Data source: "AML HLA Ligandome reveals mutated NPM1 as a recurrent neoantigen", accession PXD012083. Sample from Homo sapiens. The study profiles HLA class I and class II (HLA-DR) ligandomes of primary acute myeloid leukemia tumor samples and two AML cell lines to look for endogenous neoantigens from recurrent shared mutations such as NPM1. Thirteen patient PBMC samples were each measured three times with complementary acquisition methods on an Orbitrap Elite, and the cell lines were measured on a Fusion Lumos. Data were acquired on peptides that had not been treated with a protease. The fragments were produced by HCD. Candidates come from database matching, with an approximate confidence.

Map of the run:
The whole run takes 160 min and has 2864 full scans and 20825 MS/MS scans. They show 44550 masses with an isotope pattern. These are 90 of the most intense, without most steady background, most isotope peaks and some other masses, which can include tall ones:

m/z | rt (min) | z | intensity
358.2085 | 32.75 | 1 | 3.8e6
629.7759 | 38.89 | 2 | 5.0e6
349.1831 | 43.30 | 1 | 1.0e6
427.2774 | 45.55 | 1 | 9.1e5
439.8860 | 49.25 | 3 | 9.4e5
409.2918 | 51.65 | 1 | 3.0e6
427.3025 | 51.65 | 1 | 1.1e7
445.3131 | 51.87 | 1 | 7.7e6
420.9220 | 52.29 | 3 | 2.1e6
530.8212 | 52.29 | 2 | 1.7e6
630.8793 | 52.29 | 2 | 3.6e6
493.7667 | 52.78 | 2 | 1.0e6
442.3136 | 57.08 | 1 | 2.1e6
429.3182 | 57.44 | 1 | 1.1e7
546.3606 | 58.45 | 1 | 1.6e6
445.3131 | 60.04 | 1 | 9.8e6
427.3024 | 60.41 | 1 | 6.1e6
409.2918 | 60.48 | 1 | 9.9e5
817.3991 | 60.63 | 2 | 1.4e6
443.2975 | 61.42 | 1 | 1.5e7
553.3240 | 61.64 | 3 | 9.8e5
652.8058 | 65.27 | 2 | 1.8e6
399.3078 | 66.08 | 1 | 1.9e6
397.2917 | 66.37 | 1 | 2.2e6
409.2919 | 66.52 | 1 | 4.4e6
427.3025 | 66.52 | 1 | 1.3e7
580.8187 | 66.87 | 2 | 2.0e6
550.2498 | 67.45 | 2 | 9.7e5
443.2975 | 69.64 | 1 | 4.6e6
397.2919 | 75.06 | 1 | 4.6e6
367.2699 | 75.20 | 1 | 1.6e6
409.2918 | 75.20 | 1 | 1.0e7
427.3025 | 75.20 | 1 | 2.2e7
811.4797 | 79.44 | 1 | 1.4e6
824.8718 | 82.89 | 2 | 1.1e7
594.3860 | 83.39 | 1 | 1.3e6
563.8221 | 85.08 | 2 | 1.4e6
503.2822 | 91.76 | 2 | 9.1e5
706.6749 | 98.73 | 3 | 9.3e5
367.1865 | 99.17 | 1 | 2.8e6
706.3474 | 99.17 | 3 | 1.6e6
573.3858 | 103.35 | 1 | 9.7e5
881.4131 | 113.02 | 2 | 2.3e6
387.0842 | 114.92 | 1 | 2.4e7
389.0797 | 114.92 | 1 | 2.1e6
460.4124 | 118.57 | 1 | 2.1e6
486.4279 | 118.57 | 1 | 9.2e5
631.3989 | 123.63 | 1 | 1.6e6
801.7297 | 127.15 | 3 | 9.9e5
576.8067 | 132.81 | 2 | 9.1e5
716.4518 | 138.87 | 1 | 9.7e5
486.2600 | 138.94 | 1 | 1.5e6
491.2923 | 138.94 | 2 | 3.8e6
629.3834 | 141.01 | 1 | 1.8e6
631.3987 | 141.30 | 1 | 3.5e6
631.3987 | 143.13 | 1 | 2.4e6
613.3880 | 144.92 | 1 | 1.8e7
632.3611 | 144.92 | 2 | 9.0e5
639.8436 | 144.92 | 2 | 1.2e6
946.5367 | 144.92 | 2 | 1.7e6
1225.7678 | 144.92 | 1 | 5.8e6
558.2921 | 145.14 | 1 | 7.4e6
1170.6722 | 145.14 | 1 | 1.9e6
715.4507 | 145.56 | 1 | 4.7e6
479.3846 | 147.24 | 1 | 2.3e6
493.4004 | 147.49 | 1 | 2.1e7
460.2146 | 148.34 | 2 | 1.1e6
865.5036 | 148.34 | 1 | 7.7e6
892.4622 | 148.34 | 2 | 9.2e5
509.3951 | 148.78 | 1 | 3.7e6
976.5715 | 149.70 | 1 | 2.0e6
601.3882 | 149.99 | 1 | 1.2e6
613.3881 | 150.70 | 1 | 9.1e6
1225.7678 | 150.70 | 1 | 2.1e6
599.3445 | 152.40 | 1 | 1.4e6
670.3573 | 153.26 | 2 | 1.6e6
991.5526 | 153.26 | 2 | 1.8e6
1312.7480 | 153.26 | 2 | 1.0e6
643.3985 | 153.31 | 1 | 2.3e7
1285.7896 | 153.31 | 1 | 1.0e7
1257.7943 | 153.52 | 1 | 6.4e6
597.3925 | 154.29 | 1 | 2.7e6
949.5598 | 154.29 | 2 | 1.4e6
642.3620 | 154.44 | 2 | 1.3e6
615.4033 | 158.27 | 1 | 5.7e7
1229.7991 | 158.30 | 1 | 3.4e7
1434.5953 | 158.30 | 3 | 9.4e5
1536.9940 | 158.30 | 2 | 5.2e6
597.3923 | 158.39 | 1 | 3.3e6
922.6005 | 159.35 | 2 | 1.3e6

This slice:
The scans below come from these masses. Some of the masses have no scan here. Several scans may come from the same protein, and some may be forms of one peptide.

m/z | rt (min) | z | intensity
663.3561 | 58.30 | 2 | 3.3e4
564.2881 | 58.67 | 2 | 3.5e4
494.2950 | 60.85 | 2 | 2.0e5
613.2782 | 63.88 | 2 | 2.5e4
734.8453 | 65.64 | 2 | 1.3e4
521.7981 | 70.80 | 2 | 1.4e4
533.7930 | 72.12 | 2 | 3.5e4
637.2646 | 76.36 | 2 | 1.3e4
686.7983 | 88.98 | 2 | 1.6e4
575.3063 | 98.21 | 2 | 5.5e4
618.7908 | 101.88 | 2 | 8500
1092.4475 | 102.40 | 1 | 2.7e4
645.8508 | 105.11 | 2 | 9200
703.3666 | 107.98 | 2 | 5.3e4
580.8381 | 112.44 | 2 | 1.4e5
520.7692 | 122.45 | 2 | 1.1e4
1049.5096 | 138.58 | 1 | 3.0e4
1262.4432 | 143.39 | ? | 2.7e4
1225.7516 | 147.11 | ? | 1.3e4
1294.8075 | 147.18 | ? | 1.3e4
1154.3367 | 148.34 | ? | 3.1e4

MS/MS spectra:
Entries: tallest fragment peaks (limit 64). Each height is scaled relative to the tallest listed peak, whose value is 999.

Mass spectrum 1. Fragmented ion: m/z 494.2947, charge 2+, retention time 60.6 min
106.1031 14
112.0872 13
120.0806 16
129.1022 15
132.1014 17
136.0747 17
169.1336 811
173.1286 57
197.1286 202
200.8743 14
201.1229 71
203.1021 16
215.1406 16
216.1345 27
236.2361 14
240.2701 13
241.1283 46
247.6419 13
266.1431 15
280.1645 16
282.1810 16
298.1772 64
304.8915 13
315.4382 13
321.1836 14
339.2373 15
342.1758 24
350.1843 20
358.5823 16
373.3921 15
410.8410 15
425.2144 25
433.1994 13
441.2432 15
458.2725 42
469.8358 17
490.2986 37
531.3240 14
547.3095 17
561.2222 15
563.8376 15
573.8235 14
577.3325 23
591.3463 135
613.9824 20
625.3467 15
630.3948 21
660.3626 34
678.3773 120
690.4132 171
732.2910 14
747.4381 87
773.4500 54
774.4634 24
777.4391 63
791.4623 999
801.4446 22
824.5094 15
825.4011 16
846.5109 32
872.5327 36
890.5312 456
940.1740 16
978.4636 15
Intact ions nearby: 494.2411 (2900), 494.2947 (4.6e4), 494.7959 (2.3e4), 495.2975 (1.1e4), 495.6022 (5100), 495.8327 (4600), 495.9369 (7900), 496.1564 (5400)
Ions assigned: 112.0872 (Imm-R-NH3), 132.1014 (y1), 169.1336 (a2), 173.1286 (VT-CO internal), 197.1286 (b2), 201.1229 (VT internal), 203.1021 (TT internal), 215.1406 (y2-H2O), 280.1645 (b3-H2O), 298.1772 (b3), 458.2725 (TVTR internal), 490.2986 (y4), 591.3463 (y5), 690.4132 (y6), 773.4500 (y7-H2O), 791.4623 (y7), 890.5312 (y8)
Leading candidate: PVTVTRTTI (prob. 99%)

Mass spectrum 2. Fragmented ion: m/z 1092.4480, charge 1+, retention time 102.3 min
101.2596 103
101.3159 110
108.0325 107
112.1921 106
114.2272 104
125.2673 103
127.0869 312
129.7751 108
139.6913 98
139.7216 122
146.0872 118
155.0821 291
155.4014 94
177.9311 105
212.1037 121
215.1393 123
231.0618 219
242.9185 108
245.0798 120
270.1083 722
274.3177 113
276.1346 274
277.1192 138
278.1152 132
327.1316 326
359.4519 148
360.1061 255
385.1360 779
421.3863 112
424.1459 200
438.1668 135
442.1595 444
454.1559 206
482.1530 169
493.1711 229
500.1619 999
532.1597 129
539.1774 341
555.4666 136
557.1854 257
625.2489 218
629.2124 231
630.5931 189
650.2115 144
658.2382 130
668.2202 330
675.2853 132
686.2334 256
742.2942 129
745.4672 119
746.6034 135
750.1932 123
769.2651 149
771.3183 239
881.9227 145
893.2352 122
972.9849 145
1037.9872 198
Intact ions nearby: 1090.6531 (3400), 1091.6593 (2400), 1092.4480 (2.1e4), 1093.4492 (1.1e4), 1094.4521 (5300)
Ions assigned: 127.0869 (a2), 155.0821 (b2), 212.1037 (b3), 270.1083 (PGD internal), 276.1346 (y2-H2O), 327.1316 (b4), 360.1061 (DDE internal), 385.1360 (PGDD internal), 424.1459 (b5-H2O), 442.1595 (b5), 500.1619 (PGDDD internal), 539.1774 (b6-H2O), 557.1854 (b6), 629.2124 (PGDDDE internal), 658.2382 (a7), 668.2202 (b7-H2O), 686.2334 (b7)
Leading candidate: GPGDDDEIQF (prob. 99%)

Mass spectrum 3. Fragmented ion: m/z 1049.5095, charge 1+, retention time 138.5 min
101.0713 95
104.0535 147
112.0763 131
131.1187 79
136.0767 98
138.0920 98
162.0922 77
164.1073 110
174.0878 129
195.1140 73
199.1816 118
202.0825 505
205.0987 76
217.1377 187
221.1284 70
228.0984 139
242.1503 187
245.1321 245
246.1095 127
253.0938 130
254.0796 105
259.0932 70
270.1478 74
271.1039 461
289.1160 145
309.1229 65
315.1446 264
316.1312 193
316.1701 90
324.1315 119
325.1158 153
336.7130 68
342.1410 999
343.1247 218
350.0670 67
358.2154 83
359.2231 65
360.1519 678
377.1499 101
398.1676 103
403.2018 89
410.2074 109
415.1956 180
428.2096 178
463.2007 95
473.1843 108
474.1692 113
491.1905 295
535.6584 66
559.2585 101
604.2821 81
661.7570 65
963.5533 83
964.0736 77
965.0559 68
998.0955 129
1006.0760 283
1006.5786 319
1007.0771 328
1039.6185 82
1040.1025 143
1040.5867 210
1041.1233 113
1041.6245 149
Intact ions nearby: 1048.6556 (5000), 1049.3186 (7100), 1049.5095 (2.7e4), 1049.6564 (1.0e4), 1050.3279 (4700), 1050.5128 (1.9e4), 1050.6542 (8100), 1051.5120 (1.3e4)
Ions assigned: 101.0713 (Imm-Q), 104.0535 (Imm-M), 174.0878 (a2), 202.0825 (b2), 205.0987 (y1), 228.0984 (SSA-H2O internal), 246.1095 (SSA internal), 289.1160 (b3), 315.1446 (y2-H2O), 316.1701 (AML internal), 342.1410 (b4-H2O), 343.1247 (b4-NH3), 358.2154 (MLL internal), 360.1519 (b4), 377.1499 (SSAM internal), 403.2018 (SAML internal), 463.2007 (a5), 473.1843 (b5-H2O), 474.1692 (b5-NH3), 491.1905 (b5), 604.2821 (b6)
Leading candidate: NSSAMLLQW (prob. 99%)

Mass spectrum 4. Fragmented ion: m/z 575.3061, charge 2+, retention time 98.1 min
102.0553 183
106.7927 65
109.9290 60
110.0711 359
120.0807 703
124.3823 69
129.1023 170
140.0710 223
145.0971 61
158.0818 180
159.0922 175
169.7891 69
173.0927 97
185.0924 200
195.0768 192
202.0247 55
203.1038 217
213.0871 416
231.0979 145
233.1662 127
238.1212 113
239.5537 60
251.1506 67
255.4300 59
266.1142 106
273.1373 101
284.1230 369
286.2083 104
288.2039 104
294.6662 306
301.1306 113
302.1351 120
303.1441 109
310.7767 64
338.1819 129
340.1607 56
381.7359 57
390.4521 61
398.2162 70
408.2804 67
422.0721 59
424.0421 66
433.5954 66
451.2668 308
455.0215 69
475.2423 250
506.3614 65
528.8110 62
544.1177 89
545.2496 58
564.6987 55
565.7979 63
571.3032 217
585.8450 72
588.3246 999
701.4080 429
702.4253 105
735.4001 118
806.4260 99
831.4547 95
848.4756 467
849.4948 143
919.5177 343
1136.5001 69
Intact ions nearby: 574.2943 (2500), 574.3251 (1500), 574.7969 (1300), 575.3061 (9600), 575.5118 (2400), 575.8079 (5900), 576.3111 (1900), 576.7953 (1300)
Ions assigned: 102.0553 (a1), 110.0711 (Imm-H), 120.0807 (Imm-F), 145.0971 (TA-CO internal), 173.0927 (TA internal), 203.1038 (a2), 213.0871 (b2-H2O), 231.0979 (b2), 251.1506 (IH internal), 273.1373 (HY-CO internal), 284.1230 (b3-H2O), 288.2039 (y2), 294.6662 (y4 2+), 301.1306 (HY internal), 302.1351 (b3), 398.2162 (FIH internal), 451.2668 (y3), 571.3032 (y4-NH3), 588.3246 (y4), 701.4080 (y5), 831.4547 (y6-NH3), 848.4756 (y6), 919.5177 (y7)
Leading candidate: ETAFIHYRL (prob. 99%)

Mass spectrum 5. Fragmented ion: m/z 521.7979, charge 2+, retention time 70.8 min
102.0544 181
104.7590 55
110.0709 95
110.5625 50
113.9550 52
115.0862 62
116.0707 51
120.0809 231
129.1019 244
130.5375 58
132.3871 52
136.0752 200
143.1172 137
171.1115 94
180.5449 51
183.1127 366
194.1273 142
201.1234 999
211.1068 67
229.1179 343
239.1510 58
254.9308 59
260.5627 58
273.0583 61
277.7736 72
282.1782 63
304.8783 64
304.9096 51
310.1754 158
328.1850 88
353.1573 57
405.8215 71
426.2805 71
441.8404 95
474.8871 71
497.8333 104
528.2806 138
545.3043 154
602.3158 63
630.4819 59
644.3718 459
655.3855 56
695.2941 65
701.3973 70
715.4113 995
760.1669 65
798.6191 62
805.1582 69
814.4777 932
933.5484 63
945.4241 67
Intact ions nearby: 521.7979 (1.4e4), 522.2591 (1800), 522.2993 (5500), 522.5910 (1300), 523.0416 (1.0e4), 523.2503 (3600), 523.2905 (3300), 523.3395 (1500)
Ions assigned: 102.0544 (a1), 143.1172 (VA-CO internal), 171.1115 (VA internal), 201.1234 (a2), 211.1068 (b2-H2O), 229.1179 (b2), 310.1754 (b3-H2O), 328.1850 (b3), 426.2805 (VAVR internal), 528.2806 (y4-NH3), 545.3043 (y4), 644.3718 (y5), 715.4113 (y6), 814.4777 (y7)
Leading candidate: EVVAVRQEL (prob. 90%)

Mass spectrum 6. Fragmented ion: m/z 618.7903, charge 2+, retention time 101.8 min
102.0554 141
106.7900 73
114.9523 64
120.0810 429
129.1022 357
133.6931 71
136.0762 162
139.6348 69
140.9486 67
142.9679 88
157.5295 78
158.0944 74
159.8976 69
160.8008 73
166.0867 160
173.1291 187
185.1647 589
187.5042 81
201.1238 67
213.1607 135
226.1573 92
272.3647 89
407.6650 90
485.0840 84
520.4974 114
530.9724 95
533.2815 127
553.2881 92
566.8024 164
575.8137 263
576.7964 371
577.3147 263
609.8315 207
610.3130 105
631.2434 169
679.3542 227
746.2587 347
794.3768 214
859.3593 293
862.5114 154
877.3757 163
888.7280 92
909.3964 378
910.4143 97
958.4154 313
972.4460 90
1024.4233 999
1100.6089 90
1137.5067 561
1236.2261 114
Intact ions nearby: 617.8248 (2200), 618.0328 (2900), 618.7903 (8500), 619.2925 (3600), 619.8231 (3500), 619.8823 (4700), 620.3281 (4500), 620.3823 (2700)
Ions assigned: 102.0554 (Imm-E), 120.0810 (Imm-F), 166.0867 (y1), 185.1647 (a2), 213.1607 (b2), 794.3768 (y6), 909.3964 (y7), 958.4154 (b8), 1024.4233 (y8), 1137.5067 (y9)
Leading candidate: VLDDDREDLF (prob. 99%)

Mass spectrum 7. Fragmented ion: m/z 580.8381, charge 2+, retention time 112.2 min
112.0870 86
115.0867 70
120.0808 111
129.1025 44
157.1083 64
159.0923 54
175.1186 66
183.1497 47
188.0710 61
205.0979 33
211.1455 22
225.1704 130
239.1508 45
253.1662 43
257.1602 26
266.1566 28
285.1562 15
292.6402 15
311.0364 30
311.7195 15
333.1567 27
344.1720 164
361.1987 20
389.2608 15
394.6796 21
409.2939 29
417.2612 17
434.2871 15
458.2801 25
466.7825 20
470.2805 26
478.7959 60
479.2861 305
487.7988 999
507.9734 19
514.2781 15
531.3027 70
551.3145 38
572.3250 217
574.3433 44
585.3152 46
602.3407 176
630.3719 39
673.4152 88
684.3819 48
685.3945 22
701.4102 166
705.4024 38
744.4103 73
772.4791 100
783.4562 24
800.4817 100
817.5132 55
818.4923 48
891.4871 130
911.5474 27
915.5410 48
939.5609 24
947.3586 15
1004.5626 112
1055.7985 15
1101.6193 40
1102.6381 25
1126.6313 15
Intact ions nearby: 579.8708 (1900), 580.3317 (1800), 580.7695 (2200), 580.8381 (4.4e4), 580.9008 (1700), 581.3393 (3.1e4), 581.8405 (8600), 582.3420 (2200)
Ions assigned: 112.0870 (Imm-R-NH3), 120.0808 (Imm-F), 159.0923 (Imm-W), 205.0979 (y1), 253.1662 (b2-NH3), 266.1566 (b4 2+), 285.1562 (NAV internal), 333.1567 (FNA internal), 344.1720 (y2-NH3), 361.1987 (y2), 389.2608 (a3), 417.2612 (b3), 470.2805 (b8-NH3 2+), 478.7959 (b8 2+), 514.2781 (b4-NH3), 531.3027 (b4), 572.3250 (precursor-NH3 2+), 574.3433 (a5), 585.3152 (b5-NH3), 602.3407 (b5), 630.3719 (y5), 673.4152 (a6), 684.3819 (b6-NH3), 701.4102 (b6), 744.4103 (y6), 772.4791 (a7), 783.4562 (b7-NH3), 800.4817 (b7), 891.4871 (y7), 939.5609 (b8-NH3), 1004.5626 (y8)
Leading candidate: RLFNAVVRW (prob. 99%)

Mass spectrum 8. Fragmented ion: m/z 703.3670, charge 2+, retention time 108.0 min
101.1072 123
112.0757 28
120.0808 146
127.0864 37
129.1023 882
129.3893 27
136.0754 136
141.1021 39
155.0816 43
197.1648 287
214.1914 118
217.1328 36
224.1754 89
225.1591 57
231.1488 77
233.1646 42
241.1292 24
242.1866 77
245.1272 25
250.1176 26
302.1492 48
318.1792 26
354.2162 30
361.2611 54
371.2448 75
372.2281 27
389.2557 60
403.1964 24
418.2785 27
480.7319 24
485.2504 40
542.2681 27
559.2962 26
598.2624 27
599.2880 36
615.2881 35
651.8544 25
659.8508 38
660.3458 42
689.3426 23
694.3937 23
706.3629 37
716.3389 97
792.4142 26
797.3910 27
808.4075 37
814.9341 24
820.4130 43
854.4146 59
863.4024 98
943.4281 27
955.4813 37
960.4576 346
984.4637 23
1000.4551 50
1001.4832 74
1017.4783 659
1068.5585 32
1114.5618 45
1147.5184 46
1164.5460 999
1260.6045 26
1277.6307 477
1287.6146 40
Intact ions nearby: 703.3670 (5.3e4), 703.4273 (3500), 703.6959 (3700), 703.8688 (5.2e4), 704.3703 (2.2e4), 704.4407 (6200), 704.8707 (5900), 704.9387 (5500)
Ions assigned: 101.1072 (a1), 120.0808 (Imm-F), 127.0864 (GP-CO internal), 136.0754 (Imm-Y), 155.0816 (GP internal), 214.1914 (a2), 217.1328 (PF-CO internal), 224.1754 (b2-H2O), 225.1591 (b2-NH3), 242.1866 (b2), 245.1272 (PF internal), 302.1492 (FGP internal), 318.1792 (LFG internal), 361.2611 (a3), 371.2448 (b3-H2O), 372.2281 (b3-NH3), 389.2557 (b3), 403.1964 (GPFT internal), 480.7319 (y7 2+), 598.2624 (y4-NH3), 615.2881 (y4), 716.3389 (y5), 863.4024 (y6), 943.4281 (y7-NH3), 960.4576 (y7), 1000.4551 (y8-NH3), 1017.4783 (y8), 1147.5184 (y9-NH3), 1164.5460 (y9), 1260.6045 (y10-NH3), 1277.6307 (y10)
Leading candidate: KLFGPFTRNYY (prob. 99%)

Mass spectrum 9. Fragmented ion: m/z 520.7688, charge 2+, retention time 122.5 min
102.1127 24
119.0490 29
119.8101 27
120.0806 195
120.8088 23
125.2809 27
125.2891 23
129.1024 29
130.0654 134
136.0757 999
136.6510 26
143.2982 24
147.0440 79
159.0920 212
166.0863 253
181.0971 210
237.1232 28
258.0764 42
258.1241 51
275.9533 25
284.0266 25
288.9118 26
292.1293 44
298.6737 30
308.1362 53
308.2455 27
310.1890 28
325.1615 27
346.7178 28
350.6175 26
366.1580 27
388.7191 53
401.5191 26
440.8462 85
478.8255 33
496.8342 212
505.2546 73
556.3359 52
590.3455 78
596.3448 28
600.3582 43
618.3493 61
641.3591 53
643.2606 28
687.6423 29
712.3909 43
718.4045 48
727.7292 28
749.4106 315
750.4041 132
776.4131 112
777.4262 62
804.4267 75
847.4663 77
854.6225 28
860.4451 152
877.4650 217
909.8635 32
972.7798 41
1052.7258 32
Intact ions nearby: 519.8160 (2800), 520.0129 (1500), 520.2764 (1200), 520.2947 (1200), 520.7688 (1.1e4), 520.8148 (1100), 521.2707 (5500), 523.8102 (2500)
Ions assigned: 120.0806 (Imm-F), 136.0757 (Imm-Y), 159.0920 (Imm-W), 166.0863 (y1), 237.1232 (y2), 258.1241 (WA internal), 292.1293 (b2), 505.2546 (b4), 749.4106 (y6), 860.4451 (y7-NH3), 877.4650 (y7)
Leading candidate: YQGRLWAF (prob. 99%)

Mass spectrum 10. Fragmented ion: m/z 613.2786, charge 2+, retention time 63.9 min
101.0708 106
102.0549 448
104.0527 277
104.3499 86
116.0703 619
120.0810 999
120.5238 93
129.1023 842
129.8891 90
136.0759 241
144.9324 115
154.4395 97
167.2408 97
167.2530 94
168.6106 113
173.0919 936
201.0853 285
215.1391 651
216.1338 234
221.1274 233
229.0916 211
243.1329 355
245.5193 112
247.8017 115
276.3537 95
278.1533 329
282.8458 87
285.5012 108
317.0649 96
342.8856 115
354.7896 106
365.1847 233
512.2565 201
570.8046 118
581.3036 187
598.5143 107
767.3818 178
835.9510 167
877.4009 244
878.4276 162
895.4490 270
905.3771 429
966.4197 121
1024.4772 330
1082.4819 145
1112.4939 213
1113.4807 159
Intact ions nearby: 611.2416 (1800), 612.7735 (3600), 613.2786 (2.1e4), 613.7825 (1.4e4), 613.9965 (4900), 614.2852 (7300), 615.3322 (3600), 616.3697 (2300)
Ions assigned: none made
Leading candidate: no peptide assigned

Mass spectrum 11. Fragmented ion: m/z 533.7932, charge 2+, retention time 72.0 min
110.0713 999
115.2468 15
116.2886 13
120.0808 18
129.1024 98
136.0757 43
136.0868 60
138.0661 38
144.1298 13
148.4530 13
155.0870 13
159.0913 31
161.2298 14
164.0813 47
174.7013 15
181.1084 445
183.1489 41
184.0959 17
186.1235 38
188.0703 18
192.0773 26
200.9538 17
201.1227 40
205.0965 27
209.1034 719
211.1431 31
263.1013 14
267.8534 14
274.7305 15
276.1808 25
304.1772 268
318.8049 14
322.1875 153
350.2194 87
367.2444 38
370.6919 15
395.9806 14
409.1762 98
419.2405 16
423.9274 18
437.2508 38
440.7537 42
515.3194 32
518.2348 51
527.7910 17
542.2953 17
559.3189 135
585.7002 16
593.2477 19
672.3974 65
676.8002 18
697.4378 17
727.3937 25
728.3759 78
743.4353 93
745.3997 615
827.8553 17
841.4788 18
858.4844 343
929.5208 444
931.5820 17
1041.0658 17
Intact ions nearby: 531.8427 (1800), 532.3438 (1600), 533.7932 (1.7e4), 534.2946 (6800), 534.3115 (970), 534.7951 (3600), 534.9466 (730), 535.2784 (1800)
Ions assigned: 110.0713 (Imm-H), 159.0913 (Imm-W), 181.1084 (a2), 183.1489 (IP-CO internal), 205.0965 (y1), 209.1034 (b2), 211.1431 (IP internal), 304.1772 (b3-H2O), 322.1875 (b3), 367.2444 (PLR internal), 419.2405 (b4), 518.2348 (y4-NH3), 727.3937 (y6-H2O), 728.3759 (y6-NH3), 745.3997 (y6), 858.4844 (y7), 929.5208 (y8)
Leading candidate: HAIPLRSSW (prob. 99%)

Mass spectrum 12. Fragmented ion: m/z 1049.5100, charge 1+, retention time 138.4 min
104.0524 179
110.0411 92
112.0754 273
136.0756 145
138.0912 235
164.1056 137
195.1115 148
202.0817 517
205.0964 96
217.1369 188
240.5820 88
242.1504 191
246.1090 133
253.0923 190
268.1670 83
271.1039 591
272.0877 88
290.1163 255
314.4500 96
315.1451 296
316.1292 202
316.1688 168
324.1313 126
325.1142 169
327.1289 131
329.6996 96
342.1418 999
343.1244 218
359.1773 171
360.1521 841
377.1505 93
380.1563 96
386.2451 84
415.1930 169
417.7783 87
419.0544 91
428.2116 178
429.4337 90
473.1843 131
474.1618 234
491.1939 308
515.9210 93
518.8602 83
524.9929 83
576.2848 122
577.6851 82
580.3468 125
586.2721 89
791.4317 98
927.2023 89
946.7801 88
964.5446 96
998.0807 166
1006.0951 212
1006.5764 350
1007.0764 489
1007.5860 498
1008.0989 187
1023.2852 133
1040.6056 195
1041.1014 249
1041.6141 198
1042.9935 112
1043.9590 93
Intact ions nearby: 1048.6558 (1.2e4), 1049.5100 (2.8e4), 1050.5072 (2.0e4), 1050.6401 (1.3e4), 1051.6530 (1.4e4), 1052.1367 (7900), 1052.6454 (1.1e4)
Same precursor as scan 3 and at about the same time. Recurring here: scan 3's b2, b4, b5 and y1.
Ions assigned: 104.0524 (Imm-M), 202.0817 (b2), 205.0964 (y1), 246.1090 (SSA internal), 290.1163 (SAM internal), 315.1451 (y2-H2O), 316.1688 (AML internal), 342.1418 (b4-H2O), 343.1244 (b4-NH3), 360.1521 (b4), 377.1505 (SSAM internal), 473.1843 (b5-H2O), 474.1618 (b5-NH3), 491.1939 (b5), 586.2721 (b6-H2O)
Leading candidate: NSSAMLLQW (prob. 99%)

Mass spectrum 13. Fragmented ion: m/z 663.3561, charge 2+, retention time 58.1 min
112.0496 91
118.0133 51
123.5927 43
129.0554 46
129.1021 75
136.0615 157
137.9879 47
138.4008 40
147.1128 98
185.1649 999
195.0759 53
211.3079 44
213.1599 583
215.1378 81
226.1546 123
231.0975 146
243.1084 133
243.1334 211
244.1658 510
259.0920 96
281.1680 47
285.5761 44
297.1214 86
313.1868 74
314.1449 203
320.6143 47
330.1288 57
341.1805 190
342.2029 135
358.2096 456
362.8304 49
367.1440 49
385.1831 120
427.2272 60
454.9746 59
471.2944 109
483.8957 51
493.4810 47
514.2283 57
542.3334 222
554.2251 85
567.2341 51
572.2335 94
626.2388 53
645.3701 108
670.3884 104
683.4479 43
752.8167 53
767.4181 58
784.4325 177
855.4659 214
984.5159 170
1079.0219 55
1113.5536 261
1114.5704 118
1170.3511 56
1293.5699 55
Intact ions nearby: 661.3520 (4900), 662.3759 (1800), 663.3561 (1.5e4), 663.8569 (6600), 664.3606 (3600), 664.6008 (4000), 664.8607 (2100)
Ions assigned: 129.1021 (y1-H2O), 147.1128 (y1), 185.1649 (a2), 213.1599 (b2), 215.1378 (LE-CO internal), 226.1546 (y2-H2O), 231.0975 (EE-CO internal), 243.1084 (NQ internal), 243.1334 (LE internal), 244.1658 (y2), 259.0920 (EE internal), 313.1868 (QAI internal), 314.1449 (ANQ internal), 330.1288 (EEA internal), 341.1805 (y3-NH3), 342.2029 (b3), 358.2096 (y3), 385.1831 (ANQA internal), 427.2272 (NQAI internal), 471.2944 (y4), 542.3334 (y5), 670.3884 (y6), 784.4325 (y7), 855.4659 (y8), 984.5159 (y9), 1113.5536 (y10)
Leading candidate: VLEEANQAINPK (prob. 99%)

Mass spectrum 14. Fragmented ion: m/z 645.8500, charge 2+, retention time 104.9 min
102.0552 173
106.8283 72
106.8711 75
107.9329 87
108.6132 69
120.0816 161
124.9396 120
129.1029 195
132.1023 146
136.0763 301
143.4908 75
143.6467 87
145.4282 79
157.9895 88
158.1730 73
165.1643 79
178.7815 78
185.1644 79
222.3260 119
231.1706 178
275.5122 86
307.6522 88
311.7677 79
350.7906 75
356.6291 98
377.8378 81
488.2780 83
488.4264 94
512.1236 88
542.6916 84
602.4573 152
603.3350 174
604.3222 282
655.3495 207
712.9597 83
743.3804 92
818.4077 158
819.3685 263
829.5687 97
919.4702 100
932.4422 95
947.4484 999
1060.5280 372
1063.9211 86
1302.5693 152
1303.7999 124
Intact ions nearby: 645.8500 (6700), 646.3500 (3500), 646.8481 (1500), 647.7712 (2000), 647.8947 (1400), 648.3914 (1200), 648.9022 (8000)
Ions assigned: 102.0552 (Imm-E), 132.1023 (y1), 136.0763 (Imm-Y), 231.1706 (y2), 818.4077 (b8), 947.4484 (b9), 1060.5280 (b10)
Leading candidate: KPPGTSSYEIVI (prob. 90%)

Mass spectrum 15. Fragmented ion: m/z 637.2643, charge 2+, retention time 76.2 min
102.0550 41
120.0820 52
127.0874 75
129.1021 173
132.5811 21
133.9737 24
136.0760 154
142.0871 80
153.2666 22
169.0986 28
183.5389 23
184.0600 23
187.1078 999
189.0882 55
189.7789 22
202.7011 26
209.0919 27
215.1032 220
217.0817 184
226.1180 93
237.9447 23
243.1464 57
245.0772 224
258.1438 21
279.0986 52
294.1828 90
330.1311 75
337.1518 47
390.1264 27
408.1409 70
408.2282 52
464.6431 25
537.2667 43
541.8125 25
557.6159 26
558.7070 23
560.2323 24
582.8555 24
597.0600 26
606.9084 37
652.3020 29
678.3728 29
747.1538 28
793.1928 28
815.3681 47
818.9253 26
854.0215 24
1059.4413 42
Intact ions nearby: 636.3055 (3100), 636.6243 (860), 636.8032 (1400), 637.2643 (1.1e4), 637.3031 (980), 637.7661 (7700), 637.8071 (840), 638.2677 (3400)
Ions assigned: 102.0550 (Imm-E), 120.0820 (Imm-F), 136.0760 (Imm-Y), 187.1078 (a2), 215.1032 (b2), 217.0817 (DE-CO internal), 243.1464 (NK internal), 245.0772 (DE internal), 279.0986 (YD internal), 294.1828 (y2), 330.1311 (b3), 408.1409 (DEY internal), 408.2282 (y3), 537.2667 (y4), 652.3020 (y5), 815.3681 (y6), 1059.4413 (y8)
Leading candidate: DVDEYDENKF (prob. 99%)

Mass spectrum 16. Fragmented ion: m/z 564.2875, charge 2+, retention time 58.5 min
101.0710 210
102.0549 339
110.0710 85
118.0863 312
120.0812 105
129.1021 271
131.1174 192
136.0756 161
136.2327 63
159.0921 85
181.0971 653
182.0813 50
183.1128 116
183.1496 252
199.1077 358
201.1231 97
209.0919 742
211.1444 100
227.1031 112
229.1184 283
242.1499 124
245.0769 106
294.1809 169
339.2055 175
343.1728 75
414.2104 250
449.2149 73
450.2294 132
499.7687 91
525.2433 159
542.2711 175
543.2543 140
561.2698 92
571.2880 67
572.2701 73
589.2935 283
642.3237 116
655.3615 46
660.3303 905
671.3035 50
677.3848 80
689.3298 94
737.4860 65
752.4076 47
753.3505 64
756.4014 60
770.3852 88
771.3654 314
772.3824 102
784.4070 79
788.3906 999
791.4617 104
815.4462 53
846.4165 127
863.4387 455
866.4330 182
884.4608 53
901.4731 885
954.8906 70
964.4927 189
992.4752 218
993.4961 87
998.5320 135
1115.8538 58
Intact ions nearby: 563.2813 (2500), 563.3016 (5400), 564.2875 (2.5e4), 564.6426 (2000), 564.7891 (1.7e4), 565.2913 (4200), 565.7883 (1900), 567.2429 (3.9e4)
Ions assigned: 101.0710 (Imm-Q), 102.0549 (a1), 118.0863 (y1), 183.1496 (PL-CO internal), 199.1077 (a2), 209.0919 (b2-H2O), 211.1444 (PL internal), 227.1031 (b2), 229.1184 (y2-H2O), 242.1499 (LQ internal), 245.0769 (DE internal), 339.2055 (PLQ internal), 343.1728 (RAD internal), 414.2104 (ARAD internal), 499.7687 (y9 2+), 571.2880 (y5-H2O), 572.2701 (y5-NH3), 589.2935 (y5), 642.3237 (y6-H2O), 660.3303 (y6), 770.3852 (y7-H2O), 771.3654 (y7-NH3), 788.3906 (y7), 863.4387 (b8-H2O), 901.4731 (y8), 992.4752 (b9-H2O), 998.5320 (y9)
Leading candidate: EPLQARADEV (prob. 99%)

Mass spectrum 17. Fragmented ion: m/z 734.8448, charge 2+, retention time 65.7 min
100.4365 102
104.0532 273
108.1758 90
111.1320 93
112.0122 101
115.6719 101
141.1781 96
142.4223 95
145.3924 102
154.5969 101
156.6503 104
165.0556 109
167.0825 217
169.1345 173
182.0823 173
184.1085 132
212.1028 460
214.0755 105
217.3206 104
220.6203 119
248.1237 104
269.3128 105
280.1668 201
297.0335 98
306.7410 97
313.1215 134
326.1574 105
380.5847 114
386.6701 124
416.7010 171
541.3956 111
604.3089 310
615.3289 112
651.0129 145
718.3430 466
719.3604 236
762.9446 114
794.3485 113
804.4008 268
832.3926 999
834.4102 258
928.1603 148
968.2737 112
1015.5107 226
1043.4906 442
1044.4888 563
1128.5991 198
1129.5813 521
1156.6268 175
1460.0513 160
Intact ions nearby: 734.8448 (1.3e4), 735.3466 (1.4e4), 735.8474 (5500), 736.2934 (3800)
Ions assigned: 104.0532 (Imm-M), 182.0823 (y1), 313.1215 (y2), 416.7010 (b8 2+), 604.3089 (b6), 718.3430 (b7), 804.4008 (a8), 832.3926 (b8), 1043.4906 (b10), 1044.4888 (b10 isotope)
Leading candidate: RTTSSANNPNLMY (prob. 99%)

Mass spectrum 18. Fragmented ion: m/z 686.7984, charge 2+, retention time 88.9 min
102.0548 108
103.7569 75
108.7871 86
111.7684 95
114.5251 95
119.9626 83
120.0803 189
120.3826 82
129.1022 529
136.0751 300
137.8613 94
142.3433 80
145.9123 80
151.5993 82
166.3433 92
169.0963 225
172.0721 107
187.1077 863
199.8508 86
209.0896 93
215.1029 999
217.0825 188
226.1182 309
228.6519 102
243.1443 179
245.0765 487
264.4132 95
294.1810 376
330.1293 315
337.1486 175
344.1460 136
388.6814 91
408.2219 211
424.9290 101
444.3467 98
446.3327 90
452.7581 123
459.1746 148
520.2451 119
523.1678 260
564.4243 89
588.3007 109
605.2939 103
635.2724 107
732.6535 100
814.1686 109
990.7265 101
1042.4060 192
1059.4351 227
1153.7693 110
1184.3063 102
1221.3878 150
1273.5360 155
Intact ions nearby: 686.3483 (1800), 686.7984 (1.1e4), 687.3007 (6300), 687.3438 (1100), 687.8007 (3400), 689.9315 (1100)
Compared with scan 15, the neutral mass is about 99.07 Da heavier. The peaks in common include scan 15's y2, y3 and y8.
Ions assigned: 102.0548 (Imm-E), 120.0803 (Imm-F), 136.0751 (Imm-Y), 187.1077 (a2), 215.1029 (b2), 294.1810 (y2), 330.1293 (DVD internal), 344.1460 (VDE internal), 408.2219 (y3), 459.1746 (DVDE internal), 520.2451 (y4-NH3), 523.1678 (DEYD internal), 635.2724 (y5-NH3), 1042.4060 (y8-NH3), 1059.4351 (y8), 1273.5360 (y10)
Leading candidate: VDVDEYDENKF (prob. 99%)

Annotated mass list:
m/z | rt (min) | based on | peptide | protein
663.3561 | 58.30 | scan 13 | VLEEANQAINPK | DDX17
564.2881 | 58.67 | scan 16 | EPLQARADEV | DEFA3 (or a close relative)
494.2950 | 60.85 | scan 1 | PVTVTRTTI | MYADM
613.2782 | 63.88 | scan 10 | unknown | -
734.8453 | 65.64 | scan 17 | RTTSSANNPNLMY | DDX17
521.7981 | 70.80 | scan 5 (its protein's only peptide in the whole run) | EVVAVRQEL | DBP (rests on one peptide)
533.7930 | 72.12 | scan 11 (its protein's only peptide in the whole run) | HAIPLRSSW | GNB2 (or a close relative) (rests on one peptide)
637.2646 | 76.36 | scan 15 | DVDEYDENKF | ARPC5
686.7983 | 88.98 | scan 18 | VDVDEYDENKF | ARPC5
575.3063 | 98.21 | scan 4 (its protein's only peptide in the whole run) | ETAFIHYRL | SEL1L (rests on one peptide)
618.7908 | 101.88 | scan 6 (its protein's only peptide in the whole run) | VLDDDREDLF | SNX2 (rests on one peptide)
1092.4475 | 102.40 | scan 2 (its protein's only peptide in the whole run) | GPGDDDEIQF | EIF1AY (or a close relative) (rests on one peptide)
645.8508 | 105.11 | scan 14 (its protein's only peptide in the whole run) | KPPGTSSYEIVI | CD84 (rests on one peptide)
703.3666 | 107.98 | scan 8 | KLFGPFTRNYY | CYBA
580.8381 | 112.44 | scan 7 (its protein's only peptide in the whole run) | RLFNAVVRW | BTBD2 (rests on one peptide)
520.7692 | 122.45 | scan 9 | YQGRLWAF | DEFA3 (or a close relative)
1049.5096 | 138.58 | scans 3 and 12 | NSSAMLLQW | ARPC5
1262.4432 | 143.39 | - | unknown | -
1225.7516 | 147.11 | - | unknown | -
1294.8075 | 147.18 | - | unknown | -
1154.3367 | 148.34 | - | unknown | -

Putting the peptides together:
- Scans 3, 12, 15 and 18: 3 peptides of Actin-related protein 2/3 complex subunit 5 (ARPC5, O15511). These scans cover residues 14-24 and 120-128 of its 151 residues.
- Scans 9 and 16: 2 peptides of Neutrophil defensin 3 (DEFA3, P59666). These scans cover residues 20-29 and 85-92 of its 94 residues. Each could also come from a close relative.
- Scans 13 and 17: 2 peptides of Probable ATP-dependent RNA helicase DDX17 (DDX17, Q92841). These scans cover residues 536-547 and 568-580 of its 729 residues.